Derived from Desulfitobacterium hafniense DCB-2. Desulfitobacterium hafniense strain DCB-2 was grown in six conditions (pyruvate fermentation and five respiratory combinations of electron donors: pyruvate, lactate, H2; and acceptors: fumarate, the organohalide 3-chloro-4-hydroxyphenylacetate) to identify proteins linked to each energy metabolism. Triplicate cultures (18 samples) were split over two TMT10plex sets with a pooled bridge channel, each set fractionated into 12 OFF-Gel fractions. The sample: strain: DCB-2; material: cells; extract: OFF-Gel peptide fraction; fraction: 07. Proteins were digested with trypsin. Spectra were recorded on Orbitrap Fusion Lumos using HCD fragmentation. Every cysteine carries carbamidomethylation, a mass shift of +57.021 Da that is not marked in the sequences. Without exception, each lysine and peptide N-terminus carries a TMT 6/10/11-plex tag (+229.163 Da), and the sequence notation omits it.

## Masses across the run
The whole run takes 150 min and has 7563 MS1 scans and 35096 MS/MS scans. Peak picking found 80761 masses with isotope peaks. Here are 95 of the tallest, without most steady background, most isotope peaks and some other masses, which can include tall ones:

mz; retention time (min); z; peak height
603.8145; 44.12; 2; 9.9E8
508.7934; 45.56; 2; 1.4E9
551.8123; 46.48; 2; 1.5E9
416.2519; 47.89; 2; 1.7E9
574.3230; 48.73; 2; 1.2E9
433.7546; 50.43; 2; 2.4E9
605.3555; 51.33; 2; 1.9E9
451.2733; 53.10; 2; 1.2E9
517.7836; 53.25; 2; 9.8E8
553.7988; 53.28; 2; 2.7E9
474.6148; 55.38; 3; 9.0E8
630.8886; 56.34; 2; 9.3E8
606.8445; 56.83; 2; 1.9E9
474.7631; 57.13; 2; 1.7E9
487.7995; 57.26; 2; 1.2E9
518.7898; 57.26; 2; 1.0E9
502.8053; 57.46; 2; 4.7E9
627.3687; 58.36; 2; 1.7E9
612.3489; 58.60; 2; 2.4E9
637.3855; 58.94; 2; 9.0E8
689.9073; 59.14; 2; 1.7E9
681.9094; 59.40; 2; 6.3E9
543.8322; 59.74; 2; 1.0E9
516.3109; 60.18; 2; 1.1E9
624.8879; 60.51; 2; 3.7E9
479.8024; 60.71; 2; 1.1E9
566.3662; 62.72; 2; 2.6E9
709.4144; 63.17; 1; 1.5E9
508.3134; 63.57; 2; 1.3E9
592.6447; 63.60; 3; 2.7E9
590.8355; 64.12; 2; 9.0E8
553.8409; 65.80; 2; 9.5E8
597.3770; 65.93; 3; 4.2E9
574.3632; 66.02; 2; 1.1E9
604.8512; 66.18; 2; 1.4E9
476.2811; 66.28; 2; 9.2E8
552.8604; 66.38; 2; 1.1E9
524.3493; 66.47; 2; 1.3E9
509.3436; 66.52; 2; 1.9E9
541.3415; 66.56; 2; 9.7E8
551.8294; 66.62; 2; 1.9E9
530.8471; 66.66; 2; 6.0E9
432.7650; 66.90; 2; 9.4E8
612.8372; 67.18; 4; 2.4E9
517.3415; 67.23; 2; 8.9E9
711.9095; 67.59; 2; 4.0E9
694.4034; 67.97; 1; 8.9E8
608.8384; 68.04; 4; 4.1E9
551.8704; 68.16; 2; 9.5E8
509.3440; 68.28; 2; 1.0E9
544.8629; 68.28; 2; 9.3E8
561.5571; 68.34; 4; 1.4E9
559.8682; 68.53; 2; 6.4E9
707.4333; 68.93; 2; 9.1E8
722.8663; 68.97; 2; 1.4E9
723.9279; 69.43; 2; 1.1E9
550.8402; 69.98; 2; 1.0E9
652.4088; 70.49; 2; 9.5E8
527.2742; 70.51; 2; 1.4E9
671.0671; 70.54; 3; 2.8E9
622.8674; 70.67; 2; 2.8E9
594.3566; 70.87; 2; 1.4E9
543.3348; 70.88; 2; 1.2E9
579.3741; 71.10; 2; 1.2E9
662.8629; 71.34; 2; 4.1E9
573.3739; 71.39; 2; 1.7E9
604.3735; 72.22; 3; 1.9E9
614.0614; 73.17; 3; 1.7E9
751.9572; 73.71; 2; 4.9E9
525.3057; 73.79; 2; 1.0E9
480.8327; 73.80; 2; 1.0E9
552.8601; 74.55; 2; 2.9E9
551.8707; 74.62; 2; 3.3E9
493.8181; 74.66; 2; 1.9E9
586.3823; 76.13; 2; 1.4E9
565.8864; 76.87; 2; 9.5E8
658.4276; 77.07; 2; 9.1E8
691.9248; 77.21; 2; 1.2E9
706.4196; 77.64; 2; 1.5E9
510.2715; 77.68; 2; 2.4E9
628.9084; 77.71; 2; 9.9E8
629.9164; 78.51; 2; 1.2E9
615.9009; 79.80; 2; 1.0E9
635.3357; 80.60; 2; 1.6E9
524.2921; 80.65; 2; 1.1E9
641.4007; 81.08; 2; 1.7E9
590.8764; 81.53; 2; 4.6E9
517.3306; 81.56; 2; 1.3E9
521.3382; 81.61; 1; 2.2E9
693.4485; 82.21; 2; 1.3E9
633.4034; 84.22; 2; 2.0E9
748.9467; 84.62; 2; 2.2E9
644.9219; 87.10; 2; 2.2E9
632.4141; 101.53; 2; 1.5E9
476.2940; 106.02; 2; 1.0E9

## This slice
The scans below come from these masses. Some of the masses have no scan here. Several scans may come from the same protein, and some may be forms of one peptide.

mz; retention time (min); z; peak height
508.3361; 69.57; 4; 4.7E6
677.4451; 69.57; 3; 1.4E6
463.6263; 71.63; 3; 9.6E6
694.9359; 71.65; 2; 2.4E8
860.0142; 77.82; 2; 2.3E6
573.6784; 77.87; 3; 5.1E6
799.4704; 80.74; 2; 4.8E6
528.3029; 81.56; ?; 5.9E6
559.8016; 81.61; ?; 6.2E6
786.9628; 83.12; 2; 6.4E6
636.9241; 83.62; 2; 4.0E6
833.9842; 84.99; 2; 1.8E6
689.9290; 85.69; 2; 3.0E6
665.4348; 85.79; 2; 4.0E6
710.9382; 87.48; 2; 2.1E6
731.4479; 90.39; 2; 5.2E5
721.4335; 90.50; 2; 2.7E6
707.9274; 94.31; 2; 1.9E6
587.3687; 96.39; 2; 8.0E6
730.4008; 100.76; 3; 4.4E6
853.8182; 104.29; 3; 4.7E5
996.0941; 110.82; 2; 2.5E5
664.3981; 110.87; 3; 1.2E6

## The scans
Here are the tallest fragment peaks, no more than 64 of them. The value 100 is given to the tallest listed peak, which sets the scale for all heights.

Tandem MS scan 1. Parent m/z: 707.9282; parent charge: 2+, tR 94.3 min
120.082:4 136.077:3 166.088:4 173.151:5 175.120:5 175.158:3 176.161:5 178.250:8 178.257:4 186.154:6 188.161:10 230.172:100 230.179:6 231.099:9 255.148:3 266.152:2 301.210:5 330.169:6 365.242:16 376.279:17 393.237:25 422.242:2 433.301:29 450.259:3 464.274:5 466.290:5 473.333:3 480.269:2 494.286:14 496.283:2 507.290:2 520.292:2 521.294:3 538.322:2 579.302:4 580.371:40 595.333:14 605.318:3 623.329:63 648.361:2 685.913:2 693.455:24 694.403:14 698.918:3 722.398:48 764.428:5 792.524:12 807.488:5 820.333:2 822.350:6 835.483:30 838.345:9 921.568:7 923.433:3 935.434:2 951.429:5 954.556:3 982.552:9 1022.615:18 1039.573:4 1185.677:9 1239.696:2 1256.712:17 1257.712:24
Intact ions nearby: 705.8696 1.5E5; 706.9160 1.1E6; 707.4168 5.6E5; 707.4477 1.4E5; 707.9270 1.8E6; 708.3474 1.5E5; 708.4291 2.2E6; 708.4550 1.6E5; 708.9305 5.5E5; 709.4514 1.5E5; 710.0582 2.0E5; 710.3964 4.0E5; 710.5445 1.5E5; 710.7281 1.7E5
Top candidate: YTEVIFGK [confident]
Matched peaks: 120.082 = imm F | 136.077 = imm Y | 230.172 = tag ion | 231.099 = int(TE) | 330.169 = int(TEV) | 365.242 = a1 | 376.279 = y1 | 393.237 = b1 | 433.301 = y2 | 466.290 = a2 | 494.286 = b2 | 580.371 = y3 | 595.333 = a3 | 605.318 = b3-H2O | 623.329 = b3 | 693.455 = y4 | 694.403 = a4 | 698.918 = precursor-H2O 2+ | 722.398 = b4 | 792.524 = y5 | 807.488 = a5 | 835.483 = b5 | 921.568 = y6 | 954.556 = a6 | 982.552 = b6 | 1022.615 = y7 | 1039.573 = b7

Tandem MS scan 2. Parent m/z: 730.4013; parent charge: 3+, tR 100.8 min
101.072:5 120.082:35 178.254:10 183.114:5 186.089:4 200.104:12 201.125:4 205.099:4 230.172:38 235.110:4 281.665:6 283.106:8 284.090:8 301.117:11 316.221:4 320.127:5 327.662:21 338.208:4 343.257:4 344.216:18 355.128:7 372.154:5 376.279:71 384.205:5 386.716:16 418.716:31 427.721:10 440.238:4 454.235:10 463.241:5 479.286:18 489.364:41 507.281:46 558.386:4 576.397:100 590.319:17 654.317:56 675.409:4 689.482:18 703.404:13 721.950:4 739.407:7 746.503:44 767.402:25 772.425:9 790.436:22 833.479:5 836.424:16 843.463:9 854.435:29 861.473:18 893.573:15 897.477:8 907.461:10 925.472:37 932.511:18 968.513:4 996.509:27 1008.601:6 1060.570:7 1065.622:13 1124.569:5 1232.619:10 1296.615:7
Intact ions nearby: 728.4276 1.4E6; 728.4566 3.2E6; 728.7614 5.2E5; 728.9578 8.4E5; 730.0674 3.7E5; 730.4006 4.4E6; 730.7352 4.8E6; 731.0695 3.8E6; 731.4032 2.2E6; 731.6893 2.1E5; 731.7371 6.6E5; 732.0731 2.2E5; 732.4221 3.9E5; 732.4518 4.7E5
Top candidate: NYM[Oxidation]LSAAQGDFGLSLK [confident]
Matched peaks: 101.072 = imm Q | 120.082 = imm F | 183.114 = int(LS-H2O) | 186.089 = int(QG) | 200.104 = int(AQ) | 201.125 = int(LS) | 205.099 = int(FG) | 230.172 = tag ion | 301.117 = int(QGD) | 316.221 = a1 | 320.127 = int(GDF) | 344.216 = b1 | 372.154 = int(AQGD) | 376.279 = y1 | 479.286 = a2 | 489.364 = y2 | 507.281 = b2 | 558.386 = y3-H2O | 576.397 = y3 | 590.319 = b3-CH4SO | 654.317 = b3 | 689.482 = y4 | 703.404 = b4-CH4SO | 739.407 = a4 | 746.503 = y5 | 767.402 = b4 | 790.436 = b5-CH4SO | 836.424 = b5-H2O | 854.435 = b5 | 861.473 = b6-CH4SO | 893.573 = y6 | 897.477 = a6 | 907.461 = b6-H2O | 925.472 = b6 | 932.511 = b7-CH4SO | 968.513 = a7 | 996.509 = b7 | 1008.601 = y7 | 1060.570 = b8-CH4SO | 1065.622 = y8 | 1124.569 = b8 | 1232.619 = b10-CH4SO | 1296.615 = b10

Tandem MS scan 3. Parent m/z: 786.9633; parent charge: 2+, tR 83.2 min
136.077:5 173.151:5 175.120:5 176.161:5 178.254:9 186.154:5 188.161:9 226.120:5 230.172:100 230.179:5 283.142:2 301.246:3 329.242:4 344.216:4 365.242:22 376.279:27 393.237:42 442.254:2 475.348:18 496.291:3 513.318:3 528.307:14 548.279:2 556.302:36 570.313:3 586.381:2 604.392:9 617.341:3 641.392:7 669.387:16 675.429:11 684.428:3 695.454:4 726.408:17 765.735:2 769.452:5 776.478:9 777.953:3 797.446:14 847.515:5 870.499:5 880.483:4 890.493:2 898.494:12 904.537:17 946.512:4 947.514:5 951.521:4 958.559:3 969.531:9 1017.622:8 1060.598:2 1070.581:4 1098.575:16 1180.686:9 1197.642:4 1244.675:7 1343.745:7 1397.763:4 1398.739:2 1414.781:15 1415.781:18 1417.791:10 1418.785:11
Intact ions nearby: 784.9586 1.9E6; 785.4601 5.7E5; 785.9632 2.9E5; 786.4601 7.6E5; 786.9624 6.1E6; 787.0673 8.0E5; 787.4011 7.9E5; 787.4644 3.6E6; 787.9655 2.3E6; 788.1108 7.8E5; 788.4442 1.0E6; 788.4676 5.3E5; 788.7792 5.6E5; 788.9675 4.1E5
Top candidate: YYLGATAEVK [confident]
Matched peaks: 136.077 = imm Y | 230.172 = tag ion | 365.242 = a1 | 376.279 = y1 | 393.237 = b1 | 475.348 = y2 | 528.307 = a2 | 556.302 = b2 | 586.381 = y3-H2O | 604.392 = y3 | 641.392 = a3 | 669.387 = b3 | 675.429 = y4 | 726.408 = b4 | 769.452 = a5 | 776.478 = y5 | 777.953 = precursor-H2O 2+ | 797.446 = b5 | 847.515 = y6 | 870.499 = a6 | 880.483 = b6-H2O | 898.494 = b6 | 904.537 = y7 | 951.521 = b7-H2O | 969.531 = b7 | 1017.622 = y8 | 1070.581 = a8 | 1098.575 = b8 | 1180.686 = y9 | 1197.642 = b9

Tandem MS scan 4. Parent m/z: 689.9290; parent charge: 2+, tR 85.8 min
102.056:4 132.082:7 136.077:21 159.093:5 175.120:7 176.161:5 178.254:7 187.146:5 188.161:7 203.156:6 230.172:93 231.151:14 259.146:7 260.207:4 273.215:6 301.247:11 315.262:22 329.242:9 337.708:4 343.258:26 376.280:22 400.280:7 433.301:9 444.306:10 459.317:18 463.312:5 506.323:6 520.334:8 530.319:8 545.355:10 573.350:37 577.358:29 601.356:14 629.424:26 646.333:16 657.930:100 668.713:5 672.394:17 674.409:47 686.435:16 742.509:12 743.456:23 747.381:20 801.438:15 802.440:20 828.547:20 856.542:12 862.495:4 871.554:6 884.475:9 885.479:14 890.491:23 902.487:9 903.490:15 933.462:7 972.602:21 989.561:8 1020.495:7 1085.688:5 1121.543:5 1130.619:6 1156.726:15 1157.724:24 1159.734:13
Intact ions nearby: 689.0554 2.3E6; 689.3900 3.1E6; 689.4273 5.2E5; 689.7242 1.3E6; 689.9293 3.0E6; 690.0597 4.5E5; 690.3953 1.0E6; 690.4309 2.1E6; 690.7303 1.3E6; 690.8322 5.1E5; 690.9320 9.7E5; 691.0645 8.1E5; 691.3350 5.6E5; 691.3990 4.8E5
Top candidate: ITEIGIM[Oxidation]K [confident]
Matched peaks: 102.056 = imm E | 230.172 = tag ion | 315.262 = a1 | 343.258 = b1 | 376.280 = y1 | 444.306 = b2 | 459.317 = y2-CH4SO | 545.355 = a3 | 573.350 = b3 | 629.424 = y4-CH4SO | 657.930 = precursor-CH4SO 2+ | 686.435 = b4 | 742.509 = y5-CH4SO | 743.456 = b5 | 828.547 = a6 | 856.542 = b6 | 871.554 = y6-CH4SO | 972.602 = y7-CH4SO

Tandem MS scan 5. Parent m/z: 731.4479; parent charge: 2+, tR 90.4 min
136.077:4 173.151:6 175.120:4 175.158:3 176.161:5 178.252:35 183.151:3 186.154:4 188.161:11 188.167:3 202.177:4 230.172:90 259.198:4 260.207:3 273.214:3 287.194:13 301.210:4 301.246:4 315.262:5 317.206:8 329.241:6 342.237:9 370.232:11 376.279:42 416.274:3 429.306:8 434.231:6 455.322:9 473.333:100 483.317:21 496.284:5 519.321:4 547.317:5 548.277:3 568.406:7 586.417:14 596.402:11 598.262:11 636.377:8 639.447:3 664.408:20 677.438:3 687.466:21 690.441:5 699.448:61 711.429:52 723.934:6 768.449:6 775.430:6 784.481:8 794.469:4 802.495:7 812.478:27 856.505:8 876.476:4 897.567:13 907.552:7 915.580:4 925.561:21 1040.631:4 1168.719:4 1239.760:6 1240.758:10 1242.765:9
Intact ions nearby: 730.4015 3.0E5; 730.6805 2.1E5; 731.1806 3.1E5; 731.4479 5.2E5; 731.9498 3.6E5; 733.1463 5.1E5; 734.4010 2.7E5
Top candidate: GM[Oxidation]LLDTLPK [confident]
Matched peaks: 230.172 = tag ion | 259.198 = a1 | 287.194 = b1 | 370.232 = b2-CH4SO | 376.279 = y1 | 434.231 = b2 | 455.322 = y2-H2O | 473.333 = y2 | 483.317 = b3-CH4SO | 519.321 = a3 | 547.317 = b3 | 568.406 = y3-H2O | 586.417 = y3 | 596.402 = b4-CH4SO | 687.466 = y4 | 699.448 = precursor-CH4SO 2+ | 711.429 = b5-CH4SO | 775.430 = b5 | 784.481 = y5-H2O | 802.495 = y5 | 812.478 = b6-CH4SO | 876.476 = b6 | 897.567 = y6-H2O | 915.580 = y6 | 925.561 = b7-CH4SO

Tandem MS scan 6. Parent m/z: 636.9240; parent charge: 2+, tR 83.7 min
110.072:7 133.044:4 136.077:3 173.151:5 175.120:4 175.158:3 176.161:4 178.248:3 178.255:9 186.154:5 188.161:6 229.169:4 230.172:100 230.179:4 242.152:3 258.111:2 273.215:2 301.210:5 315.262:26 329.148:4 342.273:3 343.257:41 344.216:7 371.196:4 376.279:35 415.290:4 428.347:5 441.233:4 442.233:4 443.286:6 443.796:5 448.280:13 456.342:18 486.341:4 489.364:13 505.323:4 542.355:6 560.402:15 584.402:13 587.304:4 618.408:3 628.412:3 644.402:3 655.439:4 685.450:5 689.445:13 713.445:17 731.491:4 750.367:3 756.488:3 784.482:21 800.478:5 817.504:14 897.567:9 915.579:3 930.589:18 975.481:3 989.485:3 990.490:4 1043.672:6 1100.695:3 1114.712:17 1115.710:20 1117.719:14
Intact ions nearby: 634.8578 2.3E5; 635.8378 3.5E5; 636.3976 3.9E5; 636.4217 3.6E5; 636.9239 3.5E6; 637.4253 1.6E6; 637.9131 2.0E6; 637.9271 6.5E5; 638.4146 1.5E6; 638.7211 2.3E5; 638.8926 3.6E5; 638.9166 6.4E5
Top candidate: IIQEAIK [confident]
Matched peaks: 230.172 = tag ion | 242.152 = int(IQ) | 258.111 = int(QE) | 315.262 = a1 | 329.148 = int(QEA) | 343.257 = b1 | 371.196 = int(IQE) | 376.279 = y1 | 428.347 = a2 | 442.233 = int(IQEA) | 456.342 = b2 | 489.364 = y2 | 560.402 = y3 | 584.402 = b3 | 628.412 = precursor-NH3 2+ | 685.450 = a4 | 689.445 = y4 | 713.445 = b4 | 756.488 = a5 | 784.482 = b5 | 800.478 = y5-NH3 | 817.504 = y5 | 897.567 = b6 | 930.589 = y6

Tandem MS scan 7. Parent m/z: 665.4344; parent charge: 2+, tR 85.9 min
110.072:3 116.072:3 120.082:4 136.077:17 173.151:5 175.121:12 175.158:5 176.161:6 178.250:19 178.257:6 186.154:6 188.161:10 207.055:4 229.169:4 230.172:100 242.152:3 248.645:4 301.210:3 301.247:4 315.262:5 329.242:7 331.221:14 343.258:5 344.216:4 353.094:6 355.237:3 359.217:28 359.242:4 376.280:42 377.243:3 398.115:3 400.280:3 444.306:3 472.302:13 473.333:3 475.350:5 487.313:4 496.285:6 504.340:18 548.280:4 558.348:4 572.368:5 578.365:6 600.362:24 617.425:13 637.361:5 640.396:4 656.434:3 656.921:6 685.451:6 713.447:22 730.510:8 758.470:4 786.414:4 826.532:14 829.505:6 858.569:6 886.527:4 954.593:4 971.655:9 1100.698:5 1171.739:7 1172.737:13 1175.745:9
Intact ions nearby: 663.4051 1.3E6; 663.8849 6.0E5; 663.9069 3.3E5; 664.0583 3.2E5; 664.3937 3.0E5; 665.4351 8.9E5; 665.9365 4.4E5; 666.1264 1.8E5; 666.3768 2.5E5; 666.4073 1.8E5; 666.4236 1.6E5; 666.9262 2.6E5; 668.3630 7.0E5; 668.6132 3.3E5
Top candidate: ELQLIQK [confident]
Matched peaks: 230.172 = tag ion | 242.152 = int(LQ) | 331.221 = a1 | 355.237 = int(LQL) | 359.217 = b1 | 376.280 = y1 | 444.306 = a2 | 472.302 = b2 | 487.313 = y2-NH3 | 504.340 = y2 | 572.368 = a3 | 600.362 = b3 | 617.425 = y3 | 656.434 = precursor-H2O 2+ | 656.921 = precursor-NH3 2+ | 685.451 = a4 | 713.447 = b4 | 730.510 = y4 | 826.532 = b5 | 858.569 = y5 | 954.593 = b6 | 971.655 = y6

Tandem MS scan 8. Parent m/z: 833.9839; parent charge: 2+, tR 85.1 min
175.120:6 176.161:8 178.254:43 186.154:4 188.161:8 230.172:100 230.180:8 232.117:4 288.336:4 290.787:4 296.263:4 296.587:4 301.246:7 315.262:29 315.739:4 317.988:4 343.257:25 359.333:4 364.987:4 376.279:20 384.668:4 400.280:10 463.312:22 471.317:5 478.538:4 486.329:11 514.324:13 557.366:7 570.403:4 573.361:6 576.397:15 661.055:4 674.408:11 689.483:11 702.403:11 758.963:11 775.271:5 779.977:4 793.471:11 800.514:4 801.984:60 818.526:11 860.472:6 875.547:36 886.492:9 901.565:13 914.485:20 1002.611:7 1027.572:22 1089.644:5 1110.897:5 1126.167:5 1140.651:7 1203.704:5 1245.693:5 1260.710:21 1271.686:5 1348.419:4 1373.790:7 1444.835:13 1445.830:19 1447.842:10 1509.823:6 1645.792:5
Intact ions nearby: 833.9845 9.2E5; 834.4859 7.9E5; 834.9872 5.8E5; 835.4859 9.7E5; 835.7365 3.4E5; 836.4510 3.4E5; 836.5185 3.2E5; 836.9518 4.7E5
Top candidate: IGNSTM[Oxidation]ELLSK [confident]
Matched peaks: 230.172 = tag ion | 315.262 = a1 | 343.257 = b1 | 376.279 = y1 | 400.280 = b2 | 463.312 = y2 | 486.329 = a3 | 514.324 = b3 | 576.397 = y3 | 674.408 = a5 | 689.483 = y4 | 702.403 = b5 | 800.514 = y5-H2O | 801.984 = precursor-CH4SO 2+ | 818.526 = y5 | 901.565 = y6-CH4SO | 914.485 = b7-CH4SO | 1002.611 = y7-CH4SO | 1027.572 = b8-CH4SO | 1089.644 = y8-CH4SO | 1140.651 = b9-CH4SO | 1260.710 = y10-CH4SO

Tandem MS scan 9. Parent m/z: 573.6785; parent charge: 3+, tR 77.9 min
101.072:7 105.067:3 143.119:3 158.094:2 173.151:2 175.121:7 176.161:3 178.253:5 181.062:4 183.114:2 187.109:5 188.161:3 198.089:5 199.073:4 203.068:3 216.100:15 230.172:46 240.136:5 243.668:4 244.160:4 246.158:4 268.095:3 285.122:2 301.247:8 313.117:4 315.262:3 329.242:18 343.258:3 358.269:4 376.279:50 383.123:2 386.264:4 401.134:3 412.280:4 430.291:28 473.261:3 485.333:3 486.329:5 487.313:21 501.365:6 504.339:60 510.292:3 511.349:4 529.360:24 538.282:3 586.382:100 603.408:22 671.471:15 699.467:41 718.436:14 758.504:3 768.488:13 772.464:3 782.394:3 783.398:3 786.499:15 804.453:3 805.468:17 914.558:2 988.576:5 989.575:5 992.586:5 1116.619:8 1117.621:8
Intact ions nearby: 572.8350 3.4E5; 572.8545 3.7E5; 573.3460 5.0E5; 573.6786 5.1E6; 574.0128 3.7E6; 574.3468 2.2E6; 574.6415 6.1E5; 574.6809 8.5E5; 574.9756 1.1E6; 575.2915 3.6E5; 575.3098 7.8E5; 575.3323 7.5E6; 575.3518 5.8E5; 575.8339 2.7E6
Top candidate: VTVGLSQSDVQK [confident]
Matched peaks: 101.072 = imm Q | 198.089 = int(SQ-H2O) | 203.068 = int(SD) | 216.100 = int(SQ) | 230.172 = tag ion | 244.160 = y2-NH3 2+ | 301.247 = a1 | 329.242 = b1 | 358.269 = y1-H2O | 376.279 = y1 | 412.280 = b2-H2O | 430.291 = b2 | 486.329 = y2-H2O | 487.313 = y2-NH3 | 501.365 = a3 | 504.339 = y2 | 511.349 = b3-H2O | 529.360 = b3 | 586.382 = b4 | 603.408 = y3 | 671.471 = a5 | 699.467 = b5 | 718.436 = y4 | 758.504 = a6 | 768.488 = b6-H2O | 786.499 = b6 | 805.468 = y5 | 914.558 = b7 | 1116.619 = b9 | 1117.621 = b9 M+1

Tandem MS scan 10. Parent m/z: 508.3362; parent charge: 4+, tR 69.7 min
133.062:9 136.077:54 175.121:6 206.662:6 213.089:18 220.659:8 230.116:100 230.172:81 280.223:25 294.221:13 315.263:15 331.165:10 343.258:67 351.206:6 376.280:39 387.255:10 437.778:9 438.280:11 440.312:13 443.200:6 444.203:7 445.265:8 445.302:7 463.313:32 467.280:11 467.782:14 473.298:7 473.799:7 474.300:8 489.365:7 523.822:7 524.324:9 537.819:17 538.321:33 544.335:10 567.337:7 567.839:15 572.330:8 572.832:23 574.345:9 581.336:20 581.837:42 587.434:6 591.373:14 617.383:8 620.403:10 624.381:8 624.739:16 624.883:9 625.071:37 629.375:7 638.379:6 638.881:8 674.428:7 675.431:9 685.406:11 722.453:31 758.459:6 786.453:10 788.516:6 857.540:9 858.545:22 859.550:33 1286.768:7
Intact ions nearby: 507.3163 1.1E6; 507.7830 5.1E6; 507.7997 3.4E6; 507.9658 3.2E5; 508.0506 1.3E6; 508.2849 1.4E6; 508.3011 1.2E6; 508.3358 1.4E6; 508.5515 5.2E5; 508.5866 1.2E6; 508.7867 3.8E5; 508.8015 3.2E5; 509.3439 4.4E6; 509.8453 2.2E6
Top candidate: KPIEEELKK [fairly confident]
Matched peaks: 230.172 = tag ion | 294.221 = b1 2+ | 376.280 = y1 | 587.434 = b1 | 617.383 = y6 2+ | 722.453 = y8 2+

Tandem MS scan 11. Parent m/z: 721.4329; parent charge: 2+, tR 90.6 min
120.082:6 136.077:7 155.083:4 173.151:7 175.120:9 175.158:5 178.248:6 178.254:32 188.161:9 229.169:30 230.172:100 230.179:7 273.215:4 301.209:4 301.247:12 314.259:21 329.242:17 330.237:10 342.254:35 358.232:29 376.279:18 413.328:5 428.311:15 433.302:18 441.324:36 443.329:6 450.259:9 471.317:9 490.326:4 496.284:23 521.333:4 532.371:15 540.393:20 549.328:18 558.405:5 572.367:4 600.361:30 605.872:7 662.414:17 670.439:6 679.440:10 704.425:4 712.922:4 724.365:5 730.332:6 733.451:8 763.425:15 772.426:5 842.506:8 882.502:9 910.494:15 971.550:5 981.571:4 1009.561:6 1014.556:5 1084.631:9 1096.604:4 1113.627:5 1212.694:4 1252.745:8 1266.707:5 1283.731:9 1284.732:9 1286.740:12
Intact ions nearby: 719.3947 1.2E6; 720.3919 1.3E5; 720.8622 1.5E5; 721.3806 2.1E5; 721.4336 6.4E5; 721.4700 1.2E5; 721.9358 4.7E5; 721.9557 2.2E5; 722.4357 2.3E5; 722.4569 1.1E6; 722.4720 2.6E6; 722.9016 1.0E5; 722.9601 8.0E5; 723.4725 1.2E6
Top candidate: QLQ[Deamidated]YFVGK [confident]
Matched peaks: 120.082 = imm F | 136.077 = imm Y | 230.172 = tag ion | 330.237 = a1 | 358.232 = b1 | 376.279 = y1 | 433.302 = y2 | 471.317 = b2 | 532.371 = y3 | 572.367 = a3 | 600.361 = b3 | 662.414 = y4-NH3 | 679.440 = y4 | 712.922 = precursor-NH3 2+ | 763.425 = b4 | 842.506 = y5 | 882.502 = a5 | 910.494 = b5 | 971.550 = y6 | 981.571 = a6 | 1009.561 = b6 | 1084.631 = y7

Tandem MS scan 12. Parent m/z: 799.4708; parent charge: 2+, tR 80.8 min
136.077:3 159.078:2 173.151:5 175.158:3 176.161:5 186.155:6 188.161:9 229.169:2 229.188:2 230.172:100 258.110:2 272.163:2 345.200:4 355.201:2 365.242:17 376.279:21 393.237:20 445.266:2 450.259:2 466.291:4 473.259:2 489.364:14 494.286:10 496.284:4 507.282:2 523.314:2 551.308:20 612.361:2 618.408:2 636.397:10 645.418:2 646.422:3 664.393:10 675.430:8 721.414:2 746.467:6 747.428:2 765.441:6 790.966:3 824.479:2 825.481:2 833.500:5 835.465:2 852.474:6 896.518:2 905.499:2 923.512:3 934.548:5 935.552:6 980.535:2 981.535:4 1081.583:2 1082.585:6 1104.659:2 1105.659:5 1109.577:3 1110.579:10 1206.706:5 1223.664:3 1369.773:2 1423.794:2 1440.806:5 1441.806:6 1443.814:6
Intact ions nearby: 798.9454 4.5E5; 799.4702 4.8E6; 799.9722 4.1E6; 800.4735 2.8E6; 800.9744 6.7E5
Top candidate: YTGLTSAGELK [confident]
Matched peaks: 136.077 = imm Y | 159.078 = int(TG) | 230.172 = tag ion | 258.110 = int(AGE) | 272.163 = int(TGL) | 365.242 = a1 | 376.279 = y1 | 393.237 = b1 | 466.291 = a2 | 489.364 = y2 | 494.286 = b2 | 523.314 = a3 | 551.308 = b3 | 618.408 = y3 | 636.397 = a4 | 664.393 = b4 | 675.430 = y4 | 746.467 = y5 | 747.428 = b5-H2O | 765.441 = b5 | 824.479 = a6 | 833.500 = y6 | 852.474 = b6 | 905.499 = b7-H2O | 923.512 = b7 | 934.548 = y7 | 980.535 = b8 | 1081.583 = a9 | 1104.659 = y9 | 1109.577 = b9

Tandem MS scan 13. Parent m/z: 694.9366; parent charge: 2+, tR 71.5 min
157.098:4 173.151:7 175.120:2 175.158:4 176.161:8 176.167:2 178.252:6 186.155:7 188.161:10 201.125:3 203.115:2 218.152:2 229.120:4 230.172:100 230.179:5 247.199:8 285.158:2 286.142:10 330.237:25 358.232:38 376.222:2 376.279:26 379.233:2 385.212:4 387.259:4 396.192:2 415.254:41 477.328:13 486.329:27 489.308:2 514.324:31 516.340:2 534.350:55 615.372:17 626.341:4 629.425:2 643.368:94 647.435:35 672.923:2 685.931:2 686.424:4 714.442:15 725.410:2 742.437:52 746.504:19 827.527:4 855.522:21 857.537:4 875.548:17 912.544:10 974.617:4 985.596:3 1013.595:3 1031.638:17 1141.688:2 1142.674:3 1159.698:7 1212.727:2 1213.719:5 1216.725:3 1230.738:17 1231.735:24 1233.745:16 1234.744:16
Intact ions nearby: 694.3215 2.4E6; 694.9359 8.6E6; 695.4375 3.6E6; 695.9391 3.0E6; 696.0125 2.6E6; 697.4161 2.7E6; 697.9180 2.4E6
Top candidate: QGVEVIGTK [confident]
Matched peaks: 157.098 = int(GV) | 201.125 = int(VE-CO) | 229.120 = int(VE) | 230.172 = tag ion | 286.142 = int(GVE) | 330.237 = a1 | 358.232 = b1 | 376.279 = y1 | 385.212 = int(GVEV) | 387.259 = a2 | 415.254 = b2 | 477.328 = y2 | 486.329 = a3 | 514.324 = b3 | 516.340 = y3-H2O | 534.350 = y3 | 615.372 = a4 | 626.341 = b4-NH3 | 629.425 = y4-H2O | 643.368 = b4 | 647.435 = y4 | 685.931 = precursor-H2O 2+ | 686.424 = precursor-NH3 2+ | 714.442 = a5 | 725.410 = b5-NH3 | 742.437 = b5 | 746.504 = y5 | 827.527 = a6 | 855.522 = b6 | 857.537 = y6-H2O | 875.548 = y6 | 912.544 = b7 | 974.617 = y7 | 985.596 = a8 | 1013.595 = b8 | 1031.638 = y8

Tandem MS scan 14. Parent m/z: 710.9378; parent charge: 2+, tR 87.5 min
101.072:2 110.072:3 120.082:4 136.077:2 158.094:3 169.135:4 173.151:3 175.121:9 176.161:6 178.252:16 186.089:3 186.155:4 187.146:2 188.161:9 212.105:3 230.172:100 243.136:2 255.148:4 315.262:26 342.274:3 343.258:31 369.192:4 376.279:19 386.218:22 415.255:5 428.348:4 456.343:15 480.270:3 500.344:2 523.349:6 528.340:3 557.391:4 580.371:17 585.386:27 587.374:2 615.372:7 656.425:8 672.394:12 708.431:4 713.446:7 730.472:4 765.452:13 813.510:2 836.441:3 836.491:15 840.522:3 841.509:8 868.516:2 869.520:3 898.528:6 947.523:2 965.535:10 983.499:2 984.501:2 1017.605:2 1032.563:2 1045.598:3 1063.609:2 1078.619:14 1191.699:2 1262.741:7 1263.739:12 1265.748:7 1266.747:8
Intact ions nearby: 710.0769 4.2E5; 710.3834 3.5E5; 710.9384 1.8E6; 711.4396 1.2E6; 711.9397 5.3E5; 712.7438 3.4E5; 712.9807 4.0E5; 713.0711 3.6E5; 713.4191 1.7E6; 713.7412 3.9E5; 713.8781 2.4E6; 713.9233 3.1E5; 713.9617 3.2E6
Top candidate: ILEAGQGFK [confident]
Matched peaks: 101.072 = imm Q | 120.082 = imm F | 158.094 = int(GQ-CO) | 186.089 = int(GQ) | 230.172 = tag ion | 243.136 = int(LE) | 315.262 = a1 | 343.258 = b1 | 376.279 = y1 | 428.348 = a2 | 456.343 = b2 | 523.349 = y2 | 557.391 = a3 | 580.371 = y3 | 585.386 = b3 | 656.425 = b4 | 708.431 = y4 | 713.446 = b5 | 765.452 = y5 | 813.510 = a6 | 836.491 = y6 | 841.509 = b6 | 898.528 = b7 | 947.523 = y7-H2O | 965.535 = y7 | 1017.605 = a8 | 1045.598 = b8 | 1078.619 = y8

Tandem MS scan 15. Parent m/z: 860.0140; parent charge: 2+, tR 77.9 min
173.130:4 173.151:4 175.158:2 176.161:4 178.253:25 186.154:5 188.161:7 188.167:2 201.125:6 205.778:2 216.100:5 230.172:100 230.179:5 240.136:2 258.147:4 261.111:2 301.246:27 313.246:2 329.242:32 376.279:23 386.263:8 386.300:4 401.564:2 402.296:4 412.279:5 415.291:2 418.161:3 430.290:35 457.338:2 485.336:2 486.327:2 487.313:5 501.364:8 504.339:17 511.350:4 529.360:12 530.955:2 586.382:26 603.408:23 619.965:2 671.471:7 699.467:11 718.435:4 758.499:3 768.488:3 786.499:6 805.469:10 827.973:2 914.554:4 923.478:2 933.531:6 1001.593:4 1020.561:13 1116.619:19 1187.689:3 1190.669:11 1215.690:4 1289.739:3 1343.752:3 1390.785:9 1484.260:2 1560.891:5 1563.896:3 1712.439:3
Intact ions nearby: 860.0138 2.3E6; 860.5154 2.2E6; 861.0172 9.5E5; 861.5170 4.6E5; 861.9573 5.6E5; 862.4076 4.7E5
Same neutral mass as scan 9, in a different charge state and at about the same time. The peaks in common include scan 9's b6, b7, b9, y1, y2, y3, y4 and y5.
Top candidate: VTVGLSQSDVQK [confident]
Matched peaks: 173.130 = int(TV-CO) | 201.125 = int(TV) | 216.100 = int(SQ) | 230.172 = tag ion | 240.136 = int(TVG-H2O) | 258.147 = int(TVG) | 301.246 = a1 | 329.242 = b1 | 376.279 = y1 | 402.296 = a2 | 412.279 = b2-H2O | 418.161 = int(SQSD) | 430.290 = b2 | 486.327 = y2-H2O | 487.313 = y2-NH3 | 501.364 = a3 | 504.339 = y2 | 511.350 = b3-H2O | 529.360 = b3 | 586.382 = b4 | 603.408 = y3 | 671.471 = a5 | 699.467 = b5 | 718.435 = y4 | 758.499 = a6 | 768.488 = b6-H2O | 786.499 = b6 | 805.469 = y5 | 914.554 = b7 | 933.531 = y6 | 1001.593 = b8 | 1020.561 = y7 | 1116.619 = b9 | 1187.689 = a10 | 1190.669 = y9 | 1215.690 = b10 | 1289.739 = y10 | 1343.752 = b11 | 1390.785 = y11

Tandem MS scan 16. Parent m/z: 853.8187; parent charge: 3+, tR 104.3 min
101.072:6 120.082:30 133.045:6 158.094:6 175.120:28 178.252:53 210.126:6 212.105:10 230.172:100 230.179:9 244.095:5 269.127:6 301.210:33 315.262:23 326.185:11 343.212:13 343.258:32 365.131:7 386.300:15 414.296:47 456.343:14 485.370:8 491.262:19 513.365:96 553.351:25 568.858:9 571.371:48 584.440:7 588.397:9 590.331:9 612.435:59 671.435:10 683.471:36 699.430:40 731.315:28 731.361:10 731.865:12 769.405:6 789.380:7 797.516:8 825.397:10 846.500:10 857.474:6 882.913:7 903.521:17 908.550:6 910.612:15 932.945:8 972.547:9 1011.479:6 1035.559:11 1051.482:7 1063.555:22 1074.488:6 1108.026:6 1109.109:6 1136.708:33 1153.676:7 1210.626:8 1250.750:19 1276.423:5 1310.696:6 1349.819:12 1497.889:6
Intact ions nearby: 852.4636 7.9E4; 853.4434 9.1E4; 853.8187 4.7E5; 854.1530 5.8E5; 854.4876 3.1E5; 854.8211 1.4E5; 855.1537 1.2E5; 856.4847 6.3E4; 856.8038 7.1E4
Top candidate: IIDQFGCFVNPEKPIPAR [confident]
Matched peaks: 101.072 = imm Q | 120.082 = imm F | 133.045 = imm C(cam) | 158.094 = y1-NH3 | 175.120 = y1 | 230.172 = tag ion | 315.262 = a1 | 326.185 = y3-NH3 | 343.212 = y3 | 343.258 = b1 | 365.131 = int(FGC) | 456.343 = b2 | 553.351 = y5 | 568.858 = y8 2+ | 571.371 = b3 | 671.435 = a4 | 699.430 = b4 | 846.500 = b5 | 857.474 = y13 2+ | 903.521 = b6 | 910.612 = y6 | 1035.559 = a7 | 1063.555 = b7 | 1136.708 = y8 | 1210.626 = b8 | 1250.750 = y9 | 1349.819 = y10

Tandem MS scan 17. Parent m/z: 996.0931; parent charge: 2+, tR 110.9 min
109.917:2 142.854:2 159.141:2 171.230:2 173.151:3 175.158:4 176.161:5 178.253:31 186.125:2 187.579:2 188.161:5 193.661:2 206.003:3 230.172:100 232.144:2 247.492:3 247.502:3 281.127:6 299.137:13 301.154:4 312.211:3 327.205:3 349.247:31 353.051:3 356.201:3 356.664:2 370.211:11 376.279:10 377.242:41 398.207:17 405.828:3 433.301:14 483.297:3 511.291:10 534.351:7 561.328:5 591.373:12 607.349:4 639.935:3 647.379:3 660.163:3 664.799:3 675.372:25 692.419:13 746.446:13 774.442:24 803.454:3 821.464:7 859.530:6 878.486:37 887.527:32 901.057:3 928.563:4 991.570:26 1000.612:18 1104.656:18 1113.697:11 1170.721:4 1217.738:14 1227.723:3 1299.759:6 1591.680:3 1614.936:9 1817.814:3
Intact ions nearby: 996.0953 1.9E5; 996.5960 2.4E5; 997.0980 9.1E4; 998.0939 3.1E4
Top candidate: FPSNVLLLGETGTGK [confident]
Matched peaks: 230.172 = tag ion | 281.127 = int(PSN-H2O) | 299.137 = int(PSN) | 301.154 = int(SNV) | 327.205 = int(NVL) | 349.247 = a1 | 376.279 = y1 | 377.242 = b1 | 398.207 = int(PSNV) | 433.301 = y2 | 511.291 = int(PSNVL) | 534.351 = y3 | 561.328 = b3 | 591.373 = y4 | 647.379 = a4 | 675.372 = b4 | 692.419 = y5 | 746.446 = a5 | 774.442 = b5 | 803.454 = y6-H2O | 821.464 = y6 | 859.530 = a6 | 878.486 = y7 | 887.527 = b6 | 991.570 = y8 | 1000.612 = b7 | 1104.656 = y9 | 1113.697 = b8 | 1170.721 = b9 | 1217.738 = y10 | 1299.759 = b10 | 1614.936 = y14

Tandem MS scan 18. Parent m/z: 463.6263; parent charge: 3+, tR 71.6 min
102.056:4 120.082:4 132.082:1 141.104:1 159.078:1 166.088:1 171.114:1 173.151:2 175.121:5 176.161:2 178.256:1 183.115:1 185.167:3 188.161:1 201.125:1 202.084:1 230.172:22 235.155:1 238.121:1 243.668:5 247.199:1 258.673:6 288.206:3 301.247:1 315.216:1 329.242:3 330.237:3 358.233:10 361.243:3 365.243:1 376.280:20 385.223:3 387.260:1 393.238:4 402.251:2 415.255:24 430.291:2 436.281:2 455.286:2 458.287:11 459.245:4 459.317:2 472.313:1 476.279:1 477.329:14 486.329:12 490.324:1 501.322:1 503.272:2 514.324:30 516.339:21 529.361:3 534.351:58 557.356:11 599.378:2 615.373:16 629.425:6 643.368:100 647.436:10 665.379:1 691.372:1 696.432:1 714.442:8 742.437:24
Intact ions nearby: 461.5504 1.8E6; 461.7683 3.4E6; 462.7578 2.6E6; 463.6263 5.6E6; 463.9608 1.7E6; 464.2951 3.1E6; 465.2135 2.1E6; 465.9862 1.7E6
The same neutral mass as scan 13, in a different charge state and at about the same time. Recurring here: scan 13's b2, b3, b4, b5, y1, y2, y3 and y4.
Top candidate: QGVEVIGTK [confident]
Matched peaks: 102.056 = imm E | 159.078 = int(GT) | 171.114 = int(IG) | 230.172 = tag ion | 258.673 = y3-H2O 2+ | 315.216 = y4-H2O 2+ | 330.237 = a1 | 358.233 = b1 | 365.243 = y5-NH3 2+ | 376.280 = y1 | 387.260 = a2 | 415.255 = b2 | 459.317 = y2-H2O | 477.329 = y2 | 486.329 = a3 | 514.324 = b3 | 516.339 = y3-H2O | 534.351 = y3 | 615.373 = a4 | 629.425 = y4-H2O | 643.368 = b4 | 647.436 = y4 | 714.442 = a5 | 742.437 = b5

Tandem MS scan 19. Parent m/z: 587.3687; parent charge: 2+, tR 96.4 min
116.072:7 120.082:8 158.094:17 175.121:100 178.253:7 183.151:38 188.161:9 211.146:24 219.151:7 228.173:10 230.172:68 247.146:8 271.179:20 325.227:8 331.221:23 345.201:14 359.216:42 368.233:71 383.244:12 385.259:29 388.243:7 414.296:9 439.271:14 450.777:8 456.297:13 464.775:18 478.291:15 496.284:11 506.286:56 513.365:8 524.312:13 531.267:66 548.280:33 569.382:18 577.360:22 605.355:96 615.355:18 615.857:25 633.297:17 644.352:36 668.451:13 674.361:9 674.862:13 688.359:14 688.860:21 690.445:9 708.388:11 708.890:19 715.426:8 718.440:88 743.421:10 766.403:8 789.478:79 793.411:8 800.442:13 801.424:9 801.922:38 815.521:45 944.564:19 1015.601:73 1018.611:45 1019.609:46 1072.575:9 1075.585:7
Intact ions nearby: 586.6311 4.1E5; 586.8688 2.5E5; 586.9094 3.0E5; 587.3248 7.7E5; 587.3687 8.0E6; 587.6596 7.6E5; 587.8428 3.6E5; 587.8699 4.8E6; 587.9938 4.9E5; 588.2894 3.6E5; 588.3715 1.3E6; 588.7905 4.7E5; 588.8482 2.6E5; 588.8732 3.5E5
Top candidate: EFVLAPLR [confident]
Matched peaks: 120.082 = imm F | 158.094 = y1-NH3 | 175.121 = y1 | 183.151 = int(PL-CO) | 211.146 = int(PL) | 219.151 = int(FV-CO) | 230.172 = tag ion | 247.146 = int(FV) | 271.179 = y2-NH3 | 331.221 = a1 | 359.216 = b1 | 368.233 = y3-NH3 | 385.259 = y3 | 439.271 = y4-NH3 | 456.297 = y4 | 478.291 = a2 | 506.286 = b2 | 569.382 = y5 | 577.360 = a3 | 605.355 = b3 | 668.451 = y6 | 690.445 = a4 | 718.440 = b4 | 789.478 = b5 | 815.521 = y7

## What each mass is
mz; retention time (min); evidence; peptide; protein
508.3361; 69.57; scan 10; KPIEEELKK; polC
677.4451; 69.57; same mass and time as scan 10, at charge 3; KPIEEELKK; polC
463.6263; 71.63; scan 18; QGVEVIGTK; PRC-barrel domain-containing protein (B8G023)
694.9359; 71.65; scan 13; QGVEVIGTK; PRC-barrel domain-containing protein (B8G023)
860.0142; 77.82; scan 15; VTVGLSQSDVQK; Efflux transporter, RND family, MFP subunit (B8G1J9)
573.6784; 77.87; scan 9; VTVGLSQSDVQK; Efflux transporter, RND family, MFP subunit (B8G1J9)
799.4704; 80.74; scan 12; YTGLTSAGELK; Efflux transporter, RND family, MFP subunit (B8G1J9)
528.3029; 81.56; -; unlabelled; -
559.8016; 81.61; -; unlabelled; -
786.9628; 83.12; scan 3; YYLGATAEVK; Efflux transporter, RND family, MFP subunit (B8G1J9)
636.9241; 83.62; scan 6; IIQEAIK; polC
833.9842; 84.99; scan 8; IGNSTM[Oxidation]ELLSK; polC
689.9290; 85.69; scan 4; ITEIGIM[Oxidation]K; polC
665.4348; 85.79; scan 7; ELQLIQK; polC
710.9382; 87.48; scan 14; ILEAGQGFK; polC
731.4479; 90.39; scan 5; GM[Oxidation]LLDTLPK; polC
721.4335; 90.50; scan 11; QLQ[Deamidated]YFVGK; PRC-barrel domain-containing protein (B8G023)
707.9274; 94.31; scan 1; YTEVIFGK; polC
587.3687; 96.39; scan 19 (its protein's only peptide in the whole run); EFVLAPLR; 2-amino-4-hydroxy-6-hydroxymethyldihydropteridine diphosphokinase (B8FZD8) (rests on one peptide)
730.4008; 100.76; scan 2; NYM[Oxidation]LSAAQGDFGLSLK; Binding-protein-dependent transport systems inner membrane component (B8FZY2)
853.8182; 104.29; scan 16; IIDQFGCFVNPEKPIPAR; polC
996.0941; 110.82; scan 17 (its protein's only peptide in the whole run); FPSNVLLLGETGTGK; Sigma54 specific transcriptional regulator, Fis family (B8FYI7) (rests on one peptide)
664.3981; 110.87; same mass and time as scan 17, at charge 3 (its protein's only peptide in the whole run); FPSNVLLLGETGTGK; Sigma54 specific transcriptional regulator, Fis family (B8FYI7) (rests on one peptide)

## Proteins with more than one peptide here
- Scans 1, 4, 5, 6, 7, 8, 10, 14 and 16: 9 peptides of DNA polymerase III PolC-type (polC, B8FYI4). These scans cover residues 78-86, 134-140, 171-177, 441-448, 454-471, 756-764, 984-991, 1160-1168 and 1417-1427 of its 1447 residues.
- Scans 3, 9, 12 and 15: 3 peptides of Efflux transporter, RND family, MFP subunit (Dhaf_3233, B8G1J9). These scans cover residues 54-64, 209-220 and 269-278 of its 361 residues.
- Scans 11, 13 and 18: 2 peptides of PRC-barrel domain-containing protein (Dhaf_3061, B8G023). These scans cover residues 89-97 and 217-224 of its 268 residues.